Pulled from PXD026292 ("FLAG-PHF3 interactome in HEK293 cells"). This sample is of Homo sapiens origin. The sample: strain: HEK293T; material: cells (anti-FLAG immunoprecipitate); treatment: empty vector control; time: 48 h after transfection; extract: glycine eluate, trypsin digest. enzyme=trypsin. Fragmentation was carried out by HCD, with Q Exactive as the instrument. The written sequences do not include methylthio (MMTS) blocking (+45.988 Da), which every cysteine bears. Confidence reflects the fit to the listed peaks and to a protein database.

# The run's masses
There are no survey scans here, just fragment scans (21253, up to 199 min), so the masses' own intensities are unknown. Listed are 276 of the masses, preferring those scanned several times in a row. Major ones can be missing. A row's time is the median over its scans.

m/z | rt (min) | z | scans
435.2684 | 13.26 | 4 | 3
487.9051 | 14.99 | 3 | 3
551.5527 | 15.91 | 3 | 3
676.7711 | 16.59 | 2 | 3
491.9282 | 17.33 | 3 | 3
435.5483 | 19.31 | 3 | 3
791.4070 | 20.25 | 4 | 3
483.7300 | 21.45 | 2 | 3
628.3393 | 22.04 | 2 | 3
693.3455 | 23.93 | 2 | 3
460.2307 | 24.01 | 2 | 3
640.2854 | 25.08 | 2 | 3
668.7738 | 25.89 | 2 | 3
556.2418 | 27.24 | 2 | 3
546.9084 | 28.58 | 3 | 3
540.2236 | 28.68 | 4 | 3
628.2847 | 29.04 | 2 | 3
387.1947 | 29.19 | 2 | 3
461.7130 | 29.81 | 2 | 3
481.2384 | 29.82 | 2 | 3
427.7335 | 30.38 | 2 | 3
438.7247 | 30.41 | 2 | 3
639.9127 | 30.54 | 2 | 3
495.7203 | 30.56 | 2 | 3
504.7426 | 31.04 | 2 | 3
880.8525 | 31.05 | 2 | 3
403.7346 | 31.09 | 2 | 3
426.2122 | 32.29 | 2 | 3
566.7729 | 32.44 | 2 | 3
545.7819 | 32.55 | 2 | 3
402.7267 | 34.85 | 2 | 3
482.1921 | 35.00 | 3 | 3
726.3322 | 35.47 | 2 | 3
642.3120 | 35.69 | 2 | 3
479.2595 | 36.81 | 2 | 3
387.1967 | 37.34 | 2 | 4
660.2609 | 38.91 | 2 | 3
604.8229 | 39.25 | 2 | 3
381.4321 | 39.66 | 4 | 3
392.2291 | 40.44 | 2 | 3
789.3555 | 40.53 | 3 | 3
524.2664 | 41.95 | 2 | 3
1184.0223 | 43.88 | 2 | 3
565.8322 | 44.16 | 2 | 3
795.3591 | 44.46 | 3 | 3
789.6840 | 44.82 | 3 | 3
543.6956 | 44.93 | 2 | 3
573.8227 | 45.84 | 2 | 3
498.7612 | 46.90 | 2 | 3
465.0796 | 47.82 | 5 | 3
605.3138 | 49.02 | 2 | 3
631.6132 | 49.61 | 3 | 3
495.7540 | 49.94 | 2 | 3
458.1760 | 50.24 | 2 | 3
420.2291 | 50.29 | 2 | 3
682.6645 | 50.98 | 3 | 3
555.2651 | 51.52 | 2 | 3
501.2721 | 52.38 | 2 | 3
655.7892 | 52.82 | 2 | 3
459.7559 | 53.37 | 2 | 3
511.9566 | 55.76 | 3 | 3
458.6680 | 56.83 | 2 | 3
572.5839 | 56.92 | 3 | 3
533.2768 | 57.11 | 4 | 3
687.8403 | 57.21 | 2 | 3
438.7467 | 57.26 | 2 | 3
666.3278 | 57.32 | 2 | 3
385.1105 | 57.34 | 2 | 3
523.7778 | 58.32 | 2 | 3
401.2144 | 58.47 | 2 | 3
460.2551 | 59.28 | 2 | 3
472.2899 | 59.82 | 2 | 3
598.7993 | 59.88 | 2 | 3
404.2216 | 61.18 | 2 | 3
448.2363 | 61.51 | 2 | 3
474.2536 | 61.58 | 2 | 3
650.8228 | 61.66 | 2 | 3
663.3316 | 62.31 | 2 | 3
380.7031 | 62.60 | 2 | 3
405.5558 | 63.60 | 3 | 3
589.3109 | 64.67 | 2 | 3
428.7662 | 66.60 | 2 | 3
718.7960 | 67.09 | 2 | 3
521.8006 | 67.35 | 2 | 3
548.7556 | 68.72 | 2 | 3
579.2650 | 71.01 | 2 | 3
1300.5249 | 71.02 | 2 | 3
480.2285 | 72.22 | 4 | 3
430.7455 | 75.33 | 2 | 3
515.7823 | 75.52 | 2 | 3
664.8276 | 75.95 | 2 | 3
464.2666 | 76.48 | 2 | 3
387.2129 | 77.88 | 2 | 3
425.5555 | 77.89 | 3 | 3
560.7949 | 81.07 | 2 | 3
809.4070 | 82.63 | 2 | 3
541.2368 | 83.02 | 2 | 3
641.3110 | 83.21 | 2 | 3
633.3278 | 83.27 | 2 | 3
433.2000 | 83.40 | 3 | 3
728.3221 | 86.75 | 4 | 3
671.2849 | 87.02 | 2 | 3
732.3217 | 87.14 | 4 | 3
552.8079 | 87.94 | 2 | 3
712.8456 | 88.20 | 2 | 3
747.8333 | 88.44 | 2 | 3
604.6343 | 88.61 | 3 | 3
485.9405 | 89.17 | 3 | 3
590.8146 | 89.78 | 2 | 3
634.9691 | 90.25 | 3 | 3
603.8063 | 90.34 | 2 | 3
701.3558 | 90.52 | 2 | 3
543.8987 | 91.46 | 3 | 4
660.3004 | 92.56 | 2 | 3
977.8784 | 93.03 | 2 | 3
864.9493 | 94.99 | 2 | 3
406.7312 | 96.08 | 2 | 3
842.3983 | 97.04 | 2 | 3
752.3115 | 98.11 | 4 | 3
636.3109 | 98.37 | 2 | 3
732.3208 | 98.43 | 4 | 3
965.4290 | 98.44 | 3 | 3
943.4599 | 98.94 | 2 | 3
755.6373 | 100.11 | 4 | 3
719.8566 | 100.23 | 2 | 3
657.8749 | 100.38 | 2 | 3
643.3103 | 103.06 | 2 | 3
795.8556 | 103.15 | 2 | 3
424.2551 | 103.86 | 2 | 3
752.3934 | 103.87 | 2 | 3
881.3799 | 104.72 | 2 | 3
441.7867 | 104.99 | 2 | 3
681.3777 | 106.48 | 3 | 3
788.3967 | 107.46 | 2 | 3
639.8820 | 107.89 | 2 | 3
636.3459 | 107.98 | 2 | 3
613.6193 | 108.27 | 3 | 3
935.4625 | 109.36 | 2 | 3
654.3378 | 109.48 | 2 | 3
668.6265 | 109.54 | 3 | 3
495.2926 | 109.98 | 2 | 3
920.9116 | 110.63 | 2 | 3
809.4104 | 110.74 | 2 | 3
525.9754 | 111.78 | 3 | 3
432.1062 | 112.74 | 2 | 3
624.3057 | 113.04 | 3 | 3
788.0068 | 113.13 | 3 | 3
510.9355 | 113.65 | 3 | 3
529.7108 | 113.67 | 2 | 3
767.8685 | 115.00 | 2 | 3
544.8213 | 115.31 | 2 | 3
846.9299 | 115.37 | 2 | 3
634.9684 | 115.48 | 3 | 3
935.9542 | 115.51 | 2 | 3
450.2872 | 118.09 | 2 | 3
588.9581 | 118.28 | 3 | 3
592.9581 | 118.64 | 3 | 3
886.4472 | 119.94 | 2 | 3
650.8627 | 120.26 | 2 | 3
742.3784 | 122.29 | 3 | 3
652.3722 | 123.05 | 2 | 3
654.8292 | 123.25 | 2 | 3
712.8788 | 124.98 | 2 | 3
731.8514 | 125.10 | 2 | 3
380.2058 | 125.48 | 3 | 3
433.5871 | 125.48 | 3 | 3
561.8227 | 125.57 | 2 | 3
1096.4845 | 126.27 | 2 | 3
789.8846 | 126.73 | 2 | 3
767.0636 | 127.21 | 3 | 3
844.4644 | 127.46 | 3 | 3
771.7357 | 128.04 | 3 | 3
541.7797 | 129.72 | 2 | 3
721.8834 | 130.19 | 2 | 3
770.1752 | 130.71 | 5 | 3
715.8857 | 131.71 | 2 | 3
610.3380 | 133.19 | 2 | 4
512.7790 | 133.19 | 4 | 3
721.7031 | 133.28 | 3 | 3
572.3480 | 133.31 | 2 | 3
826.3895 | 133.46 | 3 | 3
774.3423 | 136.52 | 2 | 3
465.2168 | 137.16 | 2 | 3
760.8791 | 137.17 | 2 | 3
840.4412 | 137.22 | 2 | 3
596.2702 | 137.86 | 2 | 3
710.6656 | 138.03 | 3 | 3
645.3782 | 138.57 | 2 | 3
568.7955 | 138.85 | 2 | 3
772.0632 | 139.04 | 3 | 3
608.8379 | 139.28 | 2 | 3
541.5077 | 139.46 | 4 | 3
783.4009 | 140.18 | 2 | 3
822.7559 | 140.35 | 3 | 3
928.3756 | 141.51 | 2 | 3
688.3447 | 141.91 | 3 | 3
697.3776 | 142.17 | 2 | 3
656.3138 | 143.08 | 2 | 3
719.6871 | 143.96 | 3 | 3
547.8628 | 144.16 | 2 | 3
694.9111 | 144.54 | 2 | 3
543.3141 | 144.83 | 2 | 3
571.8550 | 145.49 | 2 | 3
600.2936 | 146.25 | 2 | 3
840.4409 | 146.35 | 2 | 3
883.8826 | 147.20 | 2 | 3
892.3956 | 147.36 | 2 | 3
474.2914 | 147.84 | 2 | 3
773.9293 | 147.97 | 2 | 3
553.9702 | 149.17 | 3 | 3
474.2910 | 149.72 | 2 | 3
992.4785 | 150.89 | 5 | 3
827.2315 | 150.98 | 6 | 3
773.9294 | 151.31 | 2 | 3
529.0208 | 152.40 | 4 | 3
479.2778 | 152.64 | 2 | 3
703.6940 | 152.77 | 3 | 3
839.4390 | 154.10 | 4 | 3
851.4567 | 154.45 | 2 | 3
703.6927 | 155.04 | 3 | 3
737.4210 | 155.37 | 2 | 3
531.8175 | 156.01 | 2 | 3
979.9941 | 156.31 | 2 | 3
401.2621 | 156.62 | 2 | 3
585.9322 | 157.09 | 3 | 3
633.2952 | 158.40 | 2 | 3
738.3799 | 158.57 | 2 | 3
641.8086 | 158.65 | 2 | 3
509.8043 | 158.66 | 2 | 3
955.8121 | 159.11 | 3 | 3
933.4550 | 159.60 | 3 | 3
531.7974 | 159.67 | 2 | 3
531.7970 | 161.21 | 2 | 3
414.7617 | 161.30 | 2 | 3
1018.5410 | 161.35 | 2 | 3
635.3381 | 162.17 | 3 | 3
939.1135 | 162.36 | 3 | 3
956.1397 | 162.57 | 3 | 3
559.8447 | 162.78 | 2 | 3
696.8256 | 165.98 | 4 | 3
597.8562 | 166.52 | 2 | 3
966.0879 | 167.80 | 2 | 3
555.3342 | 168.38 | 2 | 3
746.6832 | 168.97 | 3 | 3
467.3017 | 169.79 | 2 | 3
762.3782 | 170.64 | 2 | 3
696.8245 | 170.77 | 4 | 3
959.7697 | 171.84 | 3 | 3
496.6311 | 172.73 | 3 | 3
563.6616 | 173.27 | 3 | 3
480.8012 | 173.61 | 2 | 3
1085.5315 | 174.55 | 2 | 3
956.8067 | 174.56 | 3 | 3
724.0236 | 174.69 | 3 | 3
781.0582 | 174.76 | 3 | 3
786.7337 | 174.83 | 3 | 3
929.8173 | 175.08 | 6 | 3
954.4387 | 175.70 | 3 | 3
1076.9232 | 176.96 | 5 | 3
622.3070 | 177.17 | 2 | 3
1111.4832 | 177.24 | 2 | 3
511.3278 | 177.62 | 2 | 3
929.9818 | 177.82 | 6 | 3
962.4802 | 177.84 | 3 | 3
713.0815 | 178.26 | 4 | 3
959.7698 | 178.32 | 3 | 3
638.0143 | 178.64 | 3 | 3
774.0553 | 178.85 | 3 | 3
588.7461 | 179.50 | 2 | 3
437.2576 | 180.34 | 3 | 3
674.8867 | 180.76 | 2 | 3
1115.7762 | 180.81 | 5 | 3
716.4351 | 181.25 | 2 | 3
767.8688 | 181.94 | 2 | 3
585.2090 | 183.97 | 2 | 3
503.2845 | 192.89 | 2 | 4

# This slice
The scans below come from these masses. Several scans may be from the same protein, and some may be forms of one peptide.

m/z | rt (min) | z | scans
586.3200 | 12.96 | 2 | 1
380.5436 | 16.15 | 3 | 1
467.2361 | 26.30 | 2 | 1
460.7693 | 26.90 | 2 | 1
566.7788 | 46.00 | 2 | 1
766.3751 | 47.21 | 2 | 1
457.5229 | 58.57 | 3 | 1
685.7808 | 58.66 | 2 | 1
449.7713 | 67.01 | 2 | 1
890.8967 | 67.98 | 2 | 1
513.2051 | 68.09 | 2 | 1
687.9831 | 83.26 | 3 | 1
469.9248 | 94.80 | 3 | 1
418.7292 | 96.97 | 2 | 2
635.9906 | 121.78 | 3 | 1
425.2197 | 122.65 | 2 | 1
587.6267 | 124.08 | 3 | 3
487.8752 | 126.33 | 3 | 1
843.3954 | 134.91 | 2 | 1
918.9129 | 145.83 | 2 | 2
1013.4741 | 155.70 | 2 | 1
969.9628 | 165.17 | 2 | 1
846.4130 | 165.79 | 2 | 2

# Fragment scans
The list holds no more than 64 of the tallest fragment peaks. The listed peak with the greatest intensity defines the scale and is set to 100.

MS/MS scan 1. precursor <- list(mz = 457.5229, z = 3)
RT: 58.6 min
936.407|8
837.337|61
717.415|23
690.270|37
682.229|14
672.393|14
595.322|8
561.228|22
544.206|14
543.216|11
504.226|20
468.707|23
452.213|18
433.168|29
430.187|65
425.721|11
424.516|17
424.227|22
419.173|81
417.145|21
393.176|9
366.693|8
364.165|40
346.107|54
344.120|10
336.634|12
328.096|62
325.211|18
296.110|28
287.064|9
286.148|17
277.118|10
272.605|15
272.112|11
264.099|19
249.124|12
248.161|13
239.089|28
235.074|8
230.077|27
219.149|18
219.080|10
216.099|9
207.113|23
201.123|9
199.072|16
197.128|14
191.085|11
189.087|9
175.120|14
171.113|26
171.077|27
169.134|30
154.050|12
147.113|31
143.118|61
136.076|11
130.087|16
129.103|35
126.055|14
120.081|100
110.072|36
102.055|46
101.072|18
First choice: ESM(ox)AVFEQHCK, probability 0.99
Source protein: Mitogen-activated protein kinase kinase kinase 7 (MAP3K7, O43318)
Ion assignments:
120.08	F immonium
419.17	y6^2
143.12	int. AV-CO
837.34	y6
346.11	b3-H2O
102.06	a1
690.27	y5
110.07	H immonium
129.10	y1-H2O
147.11	y1
433.17	y3
296.11	y2
171.11	int. AV
468.71	y7^2
561.23	y4
417.15	b4-H2O
504.23	y8^2
101.07	Q immonium
130.09	y1-NH3
199.07	b2-H2O
272.61	y4-NH3^2
544.21	y4-NH3
336.63	y5-H2O^2
249.12	int. FE-CO
191.09	int. M(ox)A-CO
543.22	y4-H2O
277.12	int. FE
219.08	int. M(ox)A
189.09	a2
287.06	int. HC
936.41	y7
235.07	int. SM(ox)

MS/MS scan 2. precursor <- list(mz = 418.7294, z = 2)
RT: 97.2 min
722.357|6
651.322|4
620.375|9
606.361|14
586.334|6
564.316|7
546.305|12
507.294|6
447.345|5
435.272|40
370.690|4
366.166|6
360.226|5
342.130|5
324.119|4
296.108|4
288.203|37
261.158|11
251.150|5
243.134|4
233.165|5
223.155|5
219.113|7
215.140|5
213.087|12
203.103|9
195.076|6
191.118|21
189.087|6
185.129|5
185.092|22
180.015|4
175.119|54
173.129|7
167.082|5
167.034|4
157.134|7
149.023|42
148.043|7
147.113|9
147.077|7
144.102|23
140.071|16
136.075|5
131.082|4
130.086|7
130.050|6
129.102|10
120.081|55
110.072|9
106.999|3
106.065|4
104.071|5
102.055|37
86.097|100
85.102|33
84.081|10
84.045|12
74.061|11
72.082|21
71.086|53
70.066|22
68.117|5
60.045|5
First choice: no peptide assigned

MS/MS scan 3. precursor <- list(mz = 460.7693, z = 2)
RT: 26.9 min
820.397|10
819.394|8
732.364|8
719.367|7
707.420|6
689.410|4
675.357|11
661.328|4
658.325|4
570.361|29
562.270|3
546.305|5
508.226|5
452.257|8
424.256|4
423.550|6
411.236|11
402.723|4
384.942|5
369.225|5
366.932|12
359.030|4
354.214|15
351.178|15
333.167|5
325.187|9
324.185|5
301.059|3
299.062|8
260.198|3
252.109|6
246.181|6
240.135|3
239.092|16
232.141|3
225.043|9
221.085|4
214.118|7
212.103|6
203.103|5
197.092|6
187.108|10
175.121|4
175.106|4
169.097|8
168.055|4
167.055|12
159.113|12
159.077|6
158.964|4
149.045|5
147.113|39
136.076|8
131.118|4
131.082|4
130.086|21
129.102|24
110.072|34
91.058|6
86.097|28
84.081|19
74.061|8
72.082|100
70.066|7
First choice: VNHPNIVK, probability 0.99
Source protein: Mitogen-activated protein kinase kinase kinase 7 (MAP3K7, O43318)
Ion assignments:
72.08	V immonium
147.11	y1
110.07	H immonium
570.36	y5
86.10	L/I immonium
129.10	y1-H2O
130.09	y1-NH3
84.08	K-NH3 immonium
354.21	y6^2
351.18	b3
675.36	b6
411.24	y7^2
325.19	int. PNI
452.26	precursor-NH3^2
70.07	P immonium
214.12	b2
246.18	y2
707.42	y6
252.11	int. NH
197.09	b2-NH3
212.10	int. PN
333.17	b3-H2O
424.26	int. PNIV
402.72	y7-NH3^2
658.33	b6-NH3
562.27	b5

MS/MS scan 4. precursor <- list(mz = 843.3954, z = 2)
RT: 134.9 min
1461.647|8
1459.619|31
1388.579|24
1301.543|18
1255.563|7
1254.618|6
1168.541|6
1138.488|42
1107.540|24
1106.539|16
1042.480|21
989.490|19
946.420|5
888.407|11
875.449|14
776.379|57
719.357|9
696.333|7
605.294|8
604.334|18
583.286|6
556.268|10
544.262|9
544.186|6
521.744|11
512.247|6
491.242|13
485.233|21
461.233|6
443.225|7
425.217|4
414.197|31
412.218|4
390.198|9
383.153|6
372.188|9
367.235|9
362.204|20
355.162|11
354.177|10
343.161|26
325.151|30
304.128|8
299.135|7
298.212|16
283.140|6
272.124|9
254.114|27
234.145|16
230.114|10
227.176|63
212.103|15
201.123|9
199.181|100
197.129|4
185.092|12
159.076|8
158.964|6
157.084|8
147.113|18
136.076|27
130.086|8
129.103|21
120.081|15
First choice: LIASYCNVGDIEGASK, probability 0.99
Source protein: Leucine-rich PPR motif-containing protein, mitochondrial (LRPPRC, P42704)
Ion assignments:
199.18	a2
227.18	b2
776.38	y8
1138.49	y11
1459.62	y14
136.08	Y immonium
1388.58	y13
129.10	y1-H2O
362.20	y4
989.49	y10
147.11	y1
604.33	y6
1301.54	y12
298.21	b3
234.15	y2
875.45	y9
491.24	y5
272.12	int. VGD
367.24	b4-H2O
719.36	y7
130.09	y1-NH3
159.08	int. AS

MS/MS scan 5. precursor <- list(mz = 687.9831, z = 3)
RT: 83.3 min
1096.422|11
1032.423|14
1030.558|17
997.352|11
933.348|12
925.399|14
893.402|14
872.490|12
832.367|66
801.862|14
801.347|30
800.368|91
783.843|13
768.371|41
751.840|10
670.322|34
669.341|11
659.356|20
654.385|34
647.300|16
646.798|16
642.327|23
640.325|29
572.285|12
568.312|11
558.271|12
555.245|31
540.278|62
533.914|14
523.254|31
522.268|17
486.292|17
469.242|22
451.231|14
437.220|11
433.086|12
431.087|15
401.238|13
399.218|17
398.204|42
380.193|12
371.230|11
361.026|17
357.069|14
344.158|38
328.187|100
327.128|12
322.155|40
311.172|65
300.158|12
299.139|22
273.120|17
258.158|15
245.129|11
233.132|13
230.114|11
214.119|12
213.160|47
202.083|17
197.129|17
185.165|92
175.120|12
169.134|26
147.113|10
First choice: VLDAPGGGSVLVMEHM(diox)DM(ox)R, probability 0.35
Source protein: Ketosamine-3-kinase (FN3KRP, Q9HA64), if the peptide is right
Ion assignments:
328.19	b3
185.17	a2
800.37	y15-CH4SO^2
832.37	y15^2
213.16	b2
322.16	y2
202.08	int. GGS
258.16	y2-CH4SO
925.40	y17^2
893.40	y17-CH4SO^2
1032.42	y8-CH4SO
783.84	y14^2
175.12	y1
300.16	int. LDA
997.35	y7
1096.42	y8
751.84	y14-CH4SO^2

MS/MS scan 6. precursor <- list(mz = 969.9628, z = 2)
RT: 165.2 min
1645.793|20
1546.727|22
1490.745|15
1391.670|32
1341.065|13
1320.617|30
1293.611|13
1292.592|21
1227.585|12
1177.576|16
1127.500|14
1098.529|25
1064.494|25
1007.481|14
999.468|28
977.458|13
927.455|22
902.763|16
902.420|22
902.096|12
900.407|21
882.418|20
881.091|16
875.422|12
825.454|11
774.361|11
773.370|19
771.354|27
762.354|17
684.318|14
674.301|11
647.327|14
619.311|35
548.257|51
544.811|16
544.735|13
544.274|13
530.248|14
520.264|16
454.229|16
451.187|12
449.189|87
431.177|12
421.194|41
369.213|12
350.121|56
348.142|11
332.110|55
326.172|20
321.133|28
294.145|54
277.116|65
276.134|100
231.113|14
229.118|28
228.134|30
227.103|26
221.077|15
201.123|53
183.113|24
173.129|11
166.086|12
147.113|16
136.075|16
First choice: VTCVVVDISKDDPEVQF, probability 0.99
Ion assignments:
276.13	y2-H2O
449.19	b4
277.12	y2-NH3
350.12	b3
332.11	b3-H2O
294.15	y2
201.12	b2
548.26	b5
421.19	a4
619.31	y5
1391.67	y12
1320.62	b12
228.13	int. VQ
229.12	int. DI
227.10	int. PE
1064.49	y9
183.11	b2-H2O
1546.73	b14
1292.59	y11
1645.79	b15
326.17	int. PEV
762.35	b7
454.23	int. PEVQ
520.26	a5
1177.58	y10
1490.75	y13
647.33	b6
530.25	b5-H2O
977.46	y8
166.09	y1
431.18	b4-H2O
173.13	a2
348.14	int. CVV

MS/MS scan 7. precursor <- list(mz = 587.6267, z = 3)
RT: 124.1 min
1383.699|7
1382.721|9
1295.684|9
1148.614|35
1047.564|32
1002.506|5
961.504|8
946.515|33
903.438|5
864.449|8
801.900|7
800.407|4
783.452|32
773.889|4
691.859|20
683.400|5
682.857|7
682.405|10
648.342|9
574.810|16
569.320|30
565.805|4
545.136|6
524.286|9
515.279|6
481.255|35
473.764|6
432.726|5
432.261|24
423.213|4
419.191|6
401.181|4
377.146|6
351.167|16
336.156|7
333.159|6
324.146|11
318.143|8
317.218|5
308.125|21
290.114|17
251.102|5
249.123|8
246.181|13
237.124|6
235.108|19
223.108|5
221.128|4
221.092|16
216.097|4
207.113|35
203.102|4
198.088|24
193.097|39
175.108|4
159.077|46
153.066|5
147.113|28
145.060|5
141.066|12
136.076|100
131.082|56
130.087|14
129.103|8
First choice: unassigned

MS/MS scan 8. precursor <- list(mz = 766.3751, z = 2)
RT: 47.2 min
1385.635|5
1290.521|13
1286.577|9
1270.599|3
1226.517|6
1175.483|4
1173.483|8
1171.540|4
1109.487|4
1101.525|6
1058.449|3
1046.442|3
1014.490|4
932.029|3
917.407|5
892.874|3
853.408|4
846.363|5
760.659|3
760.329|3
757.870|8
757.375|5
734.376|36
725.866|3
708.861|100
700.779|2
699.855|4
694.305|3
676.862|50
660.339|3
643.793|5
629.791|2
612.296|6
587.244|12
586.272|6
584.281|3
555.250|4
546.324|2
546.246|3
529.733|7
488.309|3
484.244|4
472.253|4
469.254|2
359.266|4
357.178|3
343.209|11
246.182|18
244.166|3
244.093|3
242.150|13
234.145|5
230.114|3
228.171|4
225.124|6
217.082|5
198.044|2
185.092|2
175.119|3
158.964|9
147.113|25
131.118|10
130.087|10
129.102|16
First choice: DPSQRPSM(ox)EEIVK, probability 0.99
Source protein: Mitogen-activated protein kinase kinase kinase 7 (MAP3K7, O43318)
Ion assignments:
708.86	y12^2
676.86	y12-CH4SO^2
734.38	precursor-CH4SO^2
147.11	y1
246.18	y2
129.10	y1-H2O
587.24	b10^2
130.09	y1-NH3
1286.58	b11
1173.48	b10
757.87	precursor-NH3^2
1385.64	b12
757.38	precursor-H2O^2
643.79	b11^2
359.27	y3
699.86	y12-H2O^2
1109.49	b10-CH4SO
228.17	y2-H2O
488.31	y4
660.34	y11^2
584.28	b5
185.09	a2
469.25	int. PSQR

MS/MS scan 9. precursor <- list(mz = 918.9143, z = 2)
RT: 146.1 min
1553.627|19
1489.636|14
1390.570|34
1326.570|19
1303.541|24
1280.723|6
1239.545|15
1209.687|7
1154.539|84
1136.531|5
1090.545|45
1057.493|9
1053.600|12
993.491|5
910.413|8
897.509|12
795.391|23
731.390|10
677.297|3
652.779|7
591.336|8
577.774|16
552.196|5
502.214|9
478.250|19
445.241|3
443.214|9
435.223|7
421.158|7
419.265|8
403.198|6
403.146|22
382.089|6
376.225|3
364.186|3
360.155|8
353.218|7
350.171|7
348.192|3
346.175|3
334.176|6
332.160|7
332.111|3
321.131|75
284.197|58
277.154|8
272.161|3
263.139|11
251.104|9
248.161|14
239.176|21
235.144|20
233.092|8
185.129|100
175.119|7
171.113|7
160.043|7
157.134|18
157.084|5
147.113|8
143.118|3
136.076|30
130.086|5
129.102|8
First choice: IAVYSCPFDGM(ox)ITETK, probability 0.99
Source protein: T-complex protein 1 subunit theta (CCT8, P50990)
Ion assignments:
185.13	b2
1154.54	y10
284.20	b3
1090.55	y10-CH4SO
1390.57	y12
136.08	Y immonium
1303.54	y11
795.39	y7
235.14	int. VY-CO
1326.57	y12-CH4SO
478.25	y4
1553.63	y13
157.13	a2
577.77	y10^2
1239.55	y11-CH4SO
248.16	y2
1489.64	y13-CH4SO
263.14	int. VY
731.39	y7-CH4SO
251.10	int. YS
1057.49	y9
129.10	y1-H2O
147.11	y1
360.16	int. PFD
591.34	y5
233.09	int. YS-H2O
910.41	y8
171.11	int. AV
350.17	int. VYS
332.16	int. VYS-H2O
334.18	int. AVY
993.49	y9-CH4SO
1136.53	y10-H2O
130.09	y1-NH3
677.30	int. PFDGM(ox)I
143.12	int. AV-CO

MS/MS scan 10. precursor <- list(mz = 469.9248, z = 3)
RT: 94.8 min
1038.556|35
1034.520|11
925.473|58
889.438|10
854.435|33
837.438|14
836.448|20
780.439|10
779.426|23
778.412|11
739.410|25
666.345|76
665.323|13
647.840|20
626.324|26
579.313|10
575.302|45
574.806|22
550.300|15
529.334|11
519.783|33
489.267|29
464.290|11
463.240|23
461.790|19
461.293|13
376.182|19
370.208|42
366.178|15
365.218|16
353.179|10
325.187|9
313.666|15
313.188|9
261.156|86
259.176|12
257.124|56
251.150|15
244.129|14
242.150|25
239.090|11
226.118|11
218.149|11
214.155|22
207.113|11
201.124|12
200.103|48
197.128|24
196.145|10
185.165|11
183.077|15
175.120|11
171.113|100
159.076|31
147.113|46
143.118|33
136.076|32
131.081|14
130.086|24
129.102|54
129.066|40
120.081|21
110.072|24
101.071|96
First choice: LGAQLADLHLDNK, probability 0.99
Source protein: Ketosamine-3-kinase (FN3KRP, Q9HA64)
Ion assignments:
171.11	b2
101.07	Q immonium
261.16	y2
925.47	y8
257.12	int. GAQ
129.10	y1-H2O
200.10	int. AQ
147.11	y1
575.30	y10-NH3^2
370.21	b4
129.07	int. GA
1038.56	y9
143.12	a2
854.44	y7
519.78	y9^2
489.27	y4
626.32	y5
739.41	y6
242.15	b3
110.07	H immonium
130.09	y1-NH3
463.24	y8^2
574.81	y10-H2O^2
214.16	a3
647.84	y12^2
376.18	y3
313.67	y5^2
251.15	int. LH
366.18	int. DLH
131.08	y2^2
244.13	y2-NH3
353.18	b4-NH3
313.19	int. AQL
Likely also present: TGISDVFAK, charge 2, m/z 469.25; its peaks: b2 159.08, y2 218.15, y3 365.22, y5 579.31, y6 666.35, y7 779.43, y8 836.45

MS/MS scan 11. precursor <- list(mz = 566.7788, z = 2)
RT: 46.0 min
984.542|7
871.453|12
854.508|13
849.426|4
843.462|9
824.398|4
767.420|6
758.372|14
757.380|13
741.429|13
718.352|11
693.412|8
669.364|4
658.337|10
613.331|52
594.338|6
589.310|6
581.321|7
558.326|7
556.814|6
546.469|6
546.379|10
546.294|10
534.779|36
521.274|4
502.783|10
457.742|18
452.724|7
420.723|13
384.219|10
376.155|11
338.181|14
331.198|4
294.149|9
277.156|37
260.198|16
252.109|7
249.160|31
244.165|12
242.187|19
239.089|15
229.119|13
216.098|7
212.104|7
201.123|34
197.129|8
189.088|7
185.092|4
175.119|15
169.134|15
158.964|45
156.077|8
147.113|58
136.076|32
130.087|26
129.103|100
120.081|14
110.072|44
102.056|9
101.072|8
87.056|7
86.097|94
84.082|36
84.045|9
First choice: DLM(ox)VHNIM(ox)K, probability 0.99
Source protein: Nucleolar protein 9 (NOP9, Q86U38)
Ion assignments:
129.10	y1-H2O
86.10	L/I immonium
147.11	y1
110.07	H immonium
84.08	K-NH3 immonium
534.78	precursor-CH4SO^2
201.12	a2
130.09	y1-NH3
229.12	b2
420.72	y7-CH4SO^2
376.16	b3
658.34	y5
294.15	y2
452.72	y7^2
87.06	N immonium
594.34	y5-CH4SO
521.27	y4

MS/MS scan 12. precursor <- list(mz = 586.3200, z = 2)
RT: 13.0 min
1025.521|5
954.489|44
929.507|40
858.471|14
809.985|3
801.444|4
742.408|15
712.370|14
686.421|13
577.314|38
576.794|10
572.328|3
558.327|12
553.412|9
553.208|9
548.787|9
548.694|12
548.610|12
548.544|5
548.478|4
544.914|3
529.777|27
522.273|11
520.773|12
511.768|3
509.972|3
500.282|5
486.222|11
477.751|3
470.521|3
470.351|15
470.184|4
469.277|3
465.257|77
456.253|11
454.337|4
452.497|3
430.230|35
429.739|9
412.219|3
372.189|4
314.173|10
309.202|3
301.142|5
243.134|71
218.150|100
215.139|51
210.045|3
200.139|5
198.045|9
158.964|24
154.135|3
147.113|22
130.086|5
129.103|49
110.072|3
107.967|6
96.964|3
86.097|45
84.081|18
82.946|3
First choice: LEAGDKKPDAK, probability 0.99
Source protein: NADH dehydrogenase [ubiquinone] iron-sulfur protein 3, mitochondrial (NDUFS3, O75489)
Ion assignments:
218.15	y2
465.26	y9^2
243.13	b2
215.14	a2
129.10	y1-H2O
86.10	L/I immonium
954.49	b9
929.51	y9
577.31	precursor-H2O^2
430.23	y4
529.78	y10^2
147.11	y1
84.08	K-NH3 immonium
742.41	b7
858.47	y8
686.42	y6
520.77	y10-H2O^2
558.33	y5
456.25	y9-H2O^2
486.22	b5
314.17	b3
429.74	y8^2
200.14	y2-H2O
130.09	y1-NH3
1025.52	b10
801.44	y7
372.19	int. AGDK
469.28	int. DKKP
412.22	y4-H2O
477.75	b9^2

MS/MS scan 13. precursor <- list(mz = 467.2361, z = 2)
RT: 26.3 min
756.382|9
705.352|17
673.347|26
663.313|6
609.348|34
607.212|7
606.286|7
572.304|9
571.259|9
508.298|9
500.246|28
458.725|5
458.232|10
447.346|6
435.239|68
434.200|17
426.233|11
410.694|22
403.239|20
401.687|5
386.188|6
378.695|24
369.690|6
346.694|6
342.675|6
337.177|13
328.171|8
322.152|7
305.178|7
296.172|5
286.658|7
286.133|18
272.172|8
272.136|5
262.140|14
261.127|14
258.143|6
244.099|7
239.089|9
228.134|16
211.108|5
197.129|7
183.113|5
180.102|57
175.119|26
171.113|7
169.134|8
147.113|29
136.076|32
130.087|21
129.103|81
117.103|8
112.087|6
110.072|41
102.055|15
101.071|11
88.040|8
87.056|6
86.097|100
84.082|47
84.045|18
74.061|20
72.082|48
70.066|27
First choice: IM(ox)THLM(ox)R, probability 0.99
Source protein: Mitogen-activated protein kinase kinase kinase 7 (MAP3K7, O43318)
Ion assignments:
86.10	L/I immonium
435.24	y3
110.07	H immonium
609.35	y5-CH4SO
673.35	y5
175.12	y1
378.70	y6-CH4SO^2
410.69	y6^2
74.06	T immonium
261.13	b2
337.18	y5^2
458.23	precursor-H2O^2
572.30	y4
508.30	y4-CH4SO
756.38	y6-CH4SO
328.17	y5-H2O^2
197.13	b2-CH4SO
305.18	y5-CH4SO^2
322.15	y2
112.09	R-NH3 immonium
401.69	y6-H2O^2
458.73	precursor-NH3^2

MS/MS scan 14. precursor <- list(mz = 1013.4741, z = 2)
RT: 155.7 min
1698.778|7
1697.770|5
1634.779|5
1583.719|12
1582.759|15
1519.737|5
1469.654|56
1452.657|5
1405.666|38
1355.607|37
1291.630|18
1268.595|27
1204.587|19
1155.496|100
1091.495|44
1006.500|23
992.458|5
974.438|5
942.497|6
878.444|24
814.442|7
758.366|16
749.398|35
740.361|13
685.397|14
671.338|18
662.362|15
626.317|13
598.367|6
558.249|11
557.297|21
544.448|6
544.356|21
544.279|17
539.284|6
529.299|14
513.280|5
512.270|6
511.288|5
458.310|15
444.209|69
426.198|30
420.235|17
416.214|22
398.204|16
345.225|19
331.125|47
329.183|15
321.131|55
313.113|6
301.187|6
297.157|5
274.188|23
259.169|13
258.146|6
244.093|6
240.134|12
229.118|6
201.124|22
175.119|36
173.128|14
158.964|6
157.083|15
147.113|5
First choice: ISGADINSICQESGM(ox)LAVR, probability 0.99
Source protein: 26S proteasome regulatory subunit 6B (PSMC4, P43686)
Ion assignments:
1155.50	y10
444.21	b5
1469.65	y13
331.13	int. SGAD
1091.50	y10-CH4SO
1405.67	y13-CH4SO
1355.61	y12
175.12	y1
749.40	y7
426.20	b5-H2O
878.44	y8
1006.50	y9
274.19	y2
416.21	a5
201.12	b2
557.30	b6
345.23	y3
1204.59	y11-CH4SO
671.34	b7
758.37	b8
329.18	b4
662.36	y6
458.31	y4
529.30	a6
685.40	y7-CH4SO
173.13	a2
740.36	b8-H2O
240.13	b3-H2O
1698.78	y15 isotope
814.44	y8-CH4SO
539.28	b6-H2O
598.37	y6-CH4SO
942.50	y9-CH4SO
229.12	int. DI
244.09	int. GAD
258.15	b3
301.19	a4
1697.77	y15

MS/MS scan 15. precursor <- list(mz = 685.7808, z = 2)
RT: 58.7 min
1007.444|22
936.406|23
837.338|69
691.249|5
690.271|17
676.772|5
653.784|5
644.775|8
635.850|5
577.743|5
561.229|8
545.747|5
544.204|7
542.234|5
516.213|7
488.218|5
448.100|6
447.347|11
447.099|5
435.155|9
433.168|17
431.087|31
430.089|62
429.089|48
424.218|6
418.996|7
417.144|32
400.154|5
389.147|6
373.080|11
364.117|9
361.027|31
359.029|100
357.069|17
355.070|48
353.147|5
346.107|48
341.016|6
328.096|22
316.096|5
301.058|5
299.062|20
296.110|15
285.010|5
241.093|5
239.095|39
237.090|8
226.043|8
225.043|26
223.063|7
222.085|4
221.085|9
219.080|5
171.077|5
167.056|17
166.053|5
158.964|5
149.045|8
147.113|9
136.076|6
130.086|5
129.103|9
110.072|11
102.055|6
The same neutral mass as scan 1, at another charge and at about the same time. Recurring here: that scan's y1, y2, y3, y4, y5, y6 and y7.
First choice: ESM(ox)AVFEQHCK, probability 0.99
Source protein: Mitogen-activated protein kinase kinase kinase 7 (MAP3K7, O43318)
Ion assignments:
837.34	y6
346.11	b3-H2O
417.14	b4-H2O
936.41	y7
1007.44	y8
433.17	y3
690.27	y5
296.11	y2
110.07	H immonium
364.12	b3
435.16	b4
129.10	y1-H2O
147.11	y1
561.23	y4
516.21	b5-H2O
544.20	y4-NH3
102.06	a1
676.77	precursor-H2O^2
545.75	y9-CH4SO^2
653.78	precursor-CH4SO^2
542.23	int. FEQH
577.74	y9^2
130.09	y1-NH3

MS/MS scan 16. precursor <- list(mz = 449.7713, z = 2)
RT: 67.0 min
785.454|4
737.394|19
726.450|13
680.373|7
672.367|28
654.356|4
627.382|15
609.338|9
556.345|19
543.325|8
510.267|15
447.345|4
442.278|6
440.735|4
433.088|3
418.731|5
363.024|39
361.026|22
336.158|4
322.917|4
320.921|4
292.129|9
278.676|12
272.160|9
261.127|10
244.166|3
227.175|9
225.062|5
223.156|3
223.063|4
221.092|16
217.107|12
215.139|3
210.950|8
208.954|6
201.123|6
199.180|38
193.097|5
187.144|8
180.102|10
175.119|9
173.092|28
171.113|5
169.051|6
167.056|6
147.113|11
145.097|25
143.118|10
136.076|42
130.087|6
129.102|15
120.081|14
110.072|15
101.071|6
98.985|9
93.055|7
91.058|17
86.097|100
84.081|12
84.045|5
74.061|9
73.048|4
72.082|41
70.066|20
First choice: IIETPGIR, probability 0.80
Source protein: Leucine-rich PPR motif-containing protein, mitochondrial (LRPPRC, P42704), if the peptide is right
Ion assignments:
86.10	L/I immonium
199.18	a2
672.37	y6
70.07	P immonium
74.06	T immonium
175.12	y1
227.18	b2
543.33	y5
442.28	y4
84.05	E-H2O immonium
785.45	y7
654.36	y6-H2O

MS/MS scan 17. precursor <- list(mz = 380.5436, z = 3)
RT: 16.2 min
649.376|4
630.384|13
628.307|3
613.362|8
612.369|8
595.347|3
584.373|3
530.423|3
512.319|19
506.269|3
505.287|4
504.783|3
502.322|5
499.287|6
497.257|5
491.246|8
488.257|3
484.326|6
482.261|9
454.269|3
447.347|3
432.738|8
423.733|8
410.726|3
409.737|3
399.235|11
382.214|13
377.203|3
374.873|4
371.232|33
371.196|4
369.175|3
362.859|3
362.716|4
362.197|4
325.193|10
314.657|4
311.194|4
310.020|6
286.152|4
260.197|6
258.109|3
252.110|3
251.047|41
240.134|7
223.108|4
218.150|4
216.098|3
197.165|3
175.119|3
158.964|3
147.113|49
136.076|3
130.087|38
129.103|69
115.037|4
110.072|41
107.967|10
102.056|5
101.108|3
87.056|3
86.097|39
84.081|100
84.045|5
First choice: REILHNTEK, probability 0.99
Source protein: Leucine-rich repeat flightless-interacting protein 1 (LRRFIP1, Q32MZ4)
Ion assignments:
84.08	K-NH3 immonium
129.10	y1-H2O
147.11	y1
110.07	H immonium
86.10	L/I immonium
130.09	y1-NH3
512.32	b4
382.21	b6^2
399.24	b3
325.19	b5^2
423.73	b7-H2O^2
432.74	b7^2
491.25	y4
484.33	a4
497.26	b8^2
102.06	E immonium
84.05	E-H2O immonium
649.38	b5
314.66	y5^2
362.20	y6-H2O^2
374.87	precursor-NH3^3
286.15	b2
371.20	y6^2
101.11	K immonium
87.06	N immonium
628.31	y5
377.20	y3
488.26	b8-H2O^2

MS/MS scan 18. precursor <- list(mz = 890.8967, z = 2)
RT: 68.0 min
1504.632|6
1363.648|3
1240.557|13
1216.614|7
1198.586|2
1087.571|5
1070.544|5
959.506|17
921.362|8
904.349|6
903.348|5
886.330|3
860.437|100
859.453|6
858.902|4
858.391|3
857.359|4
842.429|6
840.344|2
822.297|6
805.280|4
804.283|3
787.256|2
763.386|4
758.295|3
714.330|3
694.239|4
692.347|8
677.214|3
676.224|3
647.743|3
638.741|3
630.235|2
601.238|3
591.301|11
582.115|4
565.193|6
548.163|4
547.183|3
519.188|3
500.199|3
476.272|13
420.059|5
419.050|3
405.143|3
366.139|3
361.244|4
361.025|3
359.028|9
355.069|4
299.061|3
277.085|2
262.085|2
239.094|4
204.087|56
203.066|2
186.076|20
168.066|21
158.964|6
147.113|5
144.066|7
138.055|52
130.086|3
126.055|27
First choice: SDTNM(ox)EQVPATN(deam)DTIK, probability 0.99
Source protein: Mitogen-activated protein kinase kinase kinase 7 (MAP3K7, O43318)
Ion assignments:
860.44	y8
959.51	y9
476.27	y4
591.30	y5
921.36	b8
692.35	y6
1216.61	y11
822.30	b7
565.19	b5
842.43	y8-H2O
904.35	b8-NH3
1070.54	y10-NH3
1087.57	y10
147.11	y1
903.35	b8-H2O
694.24	b6
361.24	y3
857.36	b8-CH4SO
763.39	y7
858.90	precursor-CH4SO^2
548.16	b5-NH3
676.22	b6-H2O
519.19	int. NM(ox)EQ
677.21	b6-NH3
405.14	int. M(ox)EQ
804.28	b7-H2O
130.09	y1-NH3
547.18	b5-H2O
758.30	b7-CH4SO
500.20	int. PATN(deam)D
1363.65	y12
1198.59	y11-H2O
203.07	b2
262.09	int. NM(ox)
277.09	int. M(ox)E
630.24	b6-CH4SO

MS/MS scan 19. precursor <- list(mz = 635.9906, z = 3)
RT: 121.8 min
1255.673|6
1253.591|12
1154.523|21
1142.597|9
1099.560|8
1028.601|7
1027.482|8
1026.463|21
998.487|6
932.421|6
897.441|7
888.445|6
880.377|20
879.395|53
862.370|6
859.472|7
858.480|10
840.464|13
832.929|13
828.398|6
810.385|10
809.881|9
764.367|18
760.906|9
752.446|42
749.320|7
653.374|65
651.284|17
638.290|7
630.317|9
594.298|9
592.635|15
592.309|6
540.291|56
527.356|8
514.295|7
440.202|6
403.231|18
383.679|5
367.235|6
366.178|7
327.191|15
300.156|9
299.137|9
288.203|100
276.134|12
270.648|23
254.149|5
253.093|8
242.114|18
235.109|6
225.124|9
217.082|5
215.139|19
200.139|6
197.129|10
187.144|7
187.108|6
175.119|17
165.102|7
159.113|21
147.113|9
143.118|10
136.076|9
First choice: (ac)-AQGSHQIDFQVLHDLR, probability 0.99
Source protein: TGF-beta-activated kinase 1 and MAP3K7-binding protein 2 (TAB2, Q9NYJ8)
Ion assignments:
288.20	y2
653.37	y5
540.29	y4
879.40	b8
752.45	y6
270.65	y4^2
1154.52	b10
1026.46	b9
764.37	b7
403.23	y3
242.11	b2
651.28	b6
175.12	y1
327.19	y5^2
832.93	y14^2
276.13	int. FQ
1253.59	b11
810.39	b14^2 isotope
630.32	precursor-NH3^3
299.14	b3
809.88	b14^2
760.91	y12^2
1142.60	y9
253.09	int. HD
366.18	int. LHD
888.45	y15-NH3^2
862.37	b8-NH3
1255.67	y10
440.20	b8^2

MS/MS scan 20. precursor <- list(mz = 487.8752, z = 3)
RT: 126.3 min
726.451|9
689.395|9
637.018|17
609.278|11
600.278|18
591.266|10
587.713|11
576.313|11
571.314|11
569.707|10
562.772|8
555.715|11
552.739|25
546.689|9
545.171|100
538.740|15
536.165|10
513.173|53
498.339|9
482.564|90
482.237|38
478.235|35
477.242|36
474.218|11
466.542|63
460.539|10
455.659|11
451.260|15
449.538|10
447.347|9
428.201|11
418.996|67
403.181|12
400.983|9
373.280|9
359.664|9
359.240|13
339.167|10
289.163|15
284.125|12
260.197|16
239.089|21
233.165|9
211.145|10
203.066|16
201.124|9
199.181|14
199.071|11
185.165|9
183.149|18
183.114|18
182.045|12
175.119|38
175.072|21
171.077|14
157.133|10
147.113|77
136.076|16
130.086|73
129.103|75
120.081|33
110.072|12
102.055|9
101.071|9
First choice: DM(ox)TSEQLDDILK + a calcium ion in place of two protons (+37.947 Da) (site open), probability 0.40
Source protein: Sodium/potassium-transporting ATPase subunit alpha-1 (ATP1A1, P05023), if the peptide is right
Ion assignments:
147.11	y1
129.10	y1-H2O
130.09	y1-NH3
466.54	precursor-CH4SO^3
600.28	y10^2
260.20	y2
199.07	b2-CH4SO
591.27	y10-H2O^2
101.07	Q immonium
373.28	y3

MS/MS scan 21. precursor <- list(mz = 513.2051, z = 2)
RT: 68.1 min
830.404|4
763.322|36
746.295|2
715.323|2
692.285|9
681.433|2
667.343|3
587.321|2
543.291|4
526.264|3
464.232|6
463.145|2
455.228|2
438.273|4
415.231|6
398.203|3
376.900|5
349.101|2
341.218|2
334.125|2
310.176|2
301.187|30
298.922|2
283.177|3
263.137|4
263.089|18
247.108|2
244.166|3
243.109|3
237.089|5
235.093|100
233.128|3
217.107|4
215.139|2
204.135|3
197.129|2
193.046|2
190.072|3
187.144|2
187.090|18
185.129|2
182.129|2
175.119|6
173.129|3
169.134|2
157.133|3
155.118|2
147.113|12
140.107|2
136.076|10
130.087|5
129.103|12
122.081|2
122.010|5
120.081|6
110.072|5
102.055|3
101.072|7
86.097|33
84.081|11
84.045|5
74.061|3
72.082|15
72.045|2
First choice: CIACQNPGK, probability 0.99
Source protein: E3 SUMO-protein ligase RanBP2 (RANBP2, P49792)
Ion assignments:
235.09	a2
763.32	y7
86.10	L/I immonium
301.19	y3
263.09	b2
147.11	y1
129.10	y1-H2O
84.08	K-NH3 immonium
692.29	y6
101.07	Q immonium
415.23	y4
130.09	y1-NH3
122.01	a1
84.05	Q-NH3 immonium
543.29	y5
398.20	y4-NH3
283.18	y3-H2O
526.26	y5-NH3
243.11	int. QN
157.13	int. IA-CO
204.14	y2
463.15	int. ACQN
334.13	b3
185.13	int. IA
746.30	y7-NH3
349.10	int. ACQ

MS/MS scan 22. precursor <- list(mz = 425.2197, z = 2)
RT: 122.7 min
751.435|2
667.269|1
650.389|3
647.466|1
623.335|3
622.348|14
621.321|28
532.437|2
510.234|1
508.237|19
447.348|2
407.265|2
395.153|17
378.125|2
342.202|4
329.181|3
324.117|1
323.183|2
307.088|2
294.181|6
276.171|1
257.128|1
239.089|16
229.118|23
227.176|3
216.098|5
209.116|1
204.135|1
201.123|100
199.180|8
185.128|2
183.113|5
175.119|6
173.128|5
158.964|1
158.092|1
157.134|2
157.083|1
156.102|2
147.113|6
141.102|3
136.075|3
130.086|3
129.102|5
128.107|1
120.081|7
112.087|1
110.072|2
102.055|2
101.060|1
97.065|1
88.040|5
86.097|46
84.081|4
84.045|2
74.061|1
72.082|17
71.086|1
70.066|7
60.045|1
First choice: DILIACR, probability 0.98
Source protein: Leucine-rich PPR motif-containing protein, mitochondrial (LRPPRC, P42704)
Ion assignments:
201.12	a2
86.10	L/I immonium
621.32	y5
229.12	b2
508.24	y4
395.15	y3
199.18	int. IL-CO
175.12	y1
88.04	a1
342.20	b3
227.18	int. IL
378.13	y3-NH3
307.09	y2-NH3
157.13	int. IA-CO
185.13	int. IA
112.09	R-NH3 immonium
324.12	y2
158.09	y1-NH3

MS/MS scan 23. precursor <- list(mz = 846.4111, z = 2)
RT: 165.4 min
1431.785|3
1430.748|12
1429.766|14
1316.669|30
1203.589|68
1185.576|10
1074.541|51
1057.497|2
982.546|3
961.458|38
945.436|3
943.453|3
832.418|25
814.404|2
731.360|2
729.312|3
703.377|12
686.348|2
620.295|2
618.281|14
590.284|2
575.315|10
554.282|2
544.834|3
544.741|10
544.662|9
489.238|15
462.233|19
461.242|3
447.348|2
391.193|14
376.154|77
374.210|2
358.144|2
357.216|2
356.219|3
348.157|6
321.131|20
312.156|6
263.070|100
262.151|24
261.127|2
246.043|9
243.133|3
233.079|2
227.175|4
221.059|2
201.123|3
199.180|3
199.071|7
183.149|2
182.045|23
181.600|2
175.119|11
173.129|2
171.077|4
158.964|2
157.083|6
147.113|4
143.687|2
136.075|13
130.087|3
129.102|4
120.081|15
First choice: DM(ox)LLELEEQLAESR, probability 0.99
Source protein: Leucine-rich repeat flightless-interacting protein 1 (LRRFIP1, Q32MZ4)
Ion assignments:
263.07	b2
376.15	b3
1203.59	y10
1074.54	y9
961.46	y8
1316.67	y11
832.42	y7
262.15	y2
462.23	y4
489.24	b4
391.19	y3
1429.77	y12
618.28	b5
703.38	y6
175.12	y1
1185.58	y10-H2O
575.32	y5
199.07	b2-CH4SO
312.16	b3-CH4SO
348.16	a3
227.18	int. LL
356.22	int. LLE
199.18	int. LL-CO
461.24	a4
243.13	int. LE
943.45	y8-H2O
686.35	y6-NH3
590.28	a5
358.14	b3-H2O
814.40	y7-H2O
374.21	int. M(ox)LL
731.36	b6
261.13	int. M(ox)L
554.28	b5-CH4SO

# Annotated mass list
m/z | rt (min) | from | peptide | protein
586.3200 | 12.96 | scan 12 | LEAGDKKPDAK | NDUFS3
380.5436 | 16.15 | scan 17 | REILHNTEK | LRRFIP1
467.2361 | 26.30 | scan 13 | IM(ox)THLM(ox)R | MAP3K7
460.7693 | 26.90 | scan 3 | VNHPNIVK | MAP3K7
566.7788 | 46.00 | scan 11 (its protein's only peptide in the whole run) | DLM(ox)VHNIM(ox)K | NOP9 (rests on one peptide)
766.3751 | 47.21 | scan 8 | DPSQRPSM(ox)EEIVK | MAP3K7
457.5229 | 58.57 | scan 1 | ESM(ox)AVFEQHCK | MAP3K7
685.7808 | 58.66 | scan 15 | ESM(ox)AVFEQHCK | MAP3K7
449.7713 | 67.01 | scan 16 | IIETPGIR (uncertain) | LRPPRC, if the peptide is right
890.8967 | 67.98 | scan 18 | SDTNM(ox)EQVPATN(deam)DTIK | MAP3K7
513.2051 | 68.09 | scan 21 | CIACQNPGK | RANBP2
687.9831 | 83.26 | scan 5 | VLDAPGGGSVLVMEHM(diox)DM(ox)R (only a guess) | FN3KRP, if the peptide is right
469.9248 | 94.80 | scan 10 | LGAQLADLHLDNK | FN3KRP
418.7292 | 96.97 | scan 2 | unassigned | -
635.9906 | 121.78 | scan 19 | (ac)-AQGSHQIDFQVLHDLR | TAB2
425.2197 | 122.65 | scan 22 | DILIACR | LRPPRC
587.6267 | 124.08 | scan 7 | unassigned | -
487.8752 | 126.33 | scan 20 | DM(ox)TSEQLDDILK plus a calcium ion in place of two protons (+37.947 Da), site not determined (only a guess) | ATP1A1, if the peptide is right
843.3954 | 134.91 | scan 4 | LIASYCNVGDIEGASK | LRPPRC
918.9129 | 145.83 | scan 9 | IAVYSCPFDGM(ox)ITETK | CCT8
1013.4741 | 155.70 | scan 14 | ISGADINSICQESGM(ox)LAVR | PSMC4
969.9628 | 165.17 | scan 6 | VTCVVVDISKDDPEVQF | -
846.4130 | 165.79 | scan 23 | DM(ox)LLELEEQLAESR | LRRFIP1

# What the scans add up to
- Scans 1, 3, 8, 13, 15 and 18: 5 peptides of Mitogen-activated protein kinase kinase kinase 7 (MAP3K7, O43318). These scans cover residues 84-91, 270-289, 331-346 and 518-528 of its 606 residues.
- Scans 4 and 22: 2 peptides of Leucine-rich PPR motif-containing protein, mitochondrial (LRPPRC, P42704). These scans cover residues 203-218 and 1038-1044 of its 1394 residues. Scan 16 may belong here too.
- Scans 17 and 23: 2 peptides of Leucine-rich repeat flightless-interacting protein 1 (LRRFIP1, Q32MZ4). These scans cover residues 197-210 and 315-323 of its 808 residues.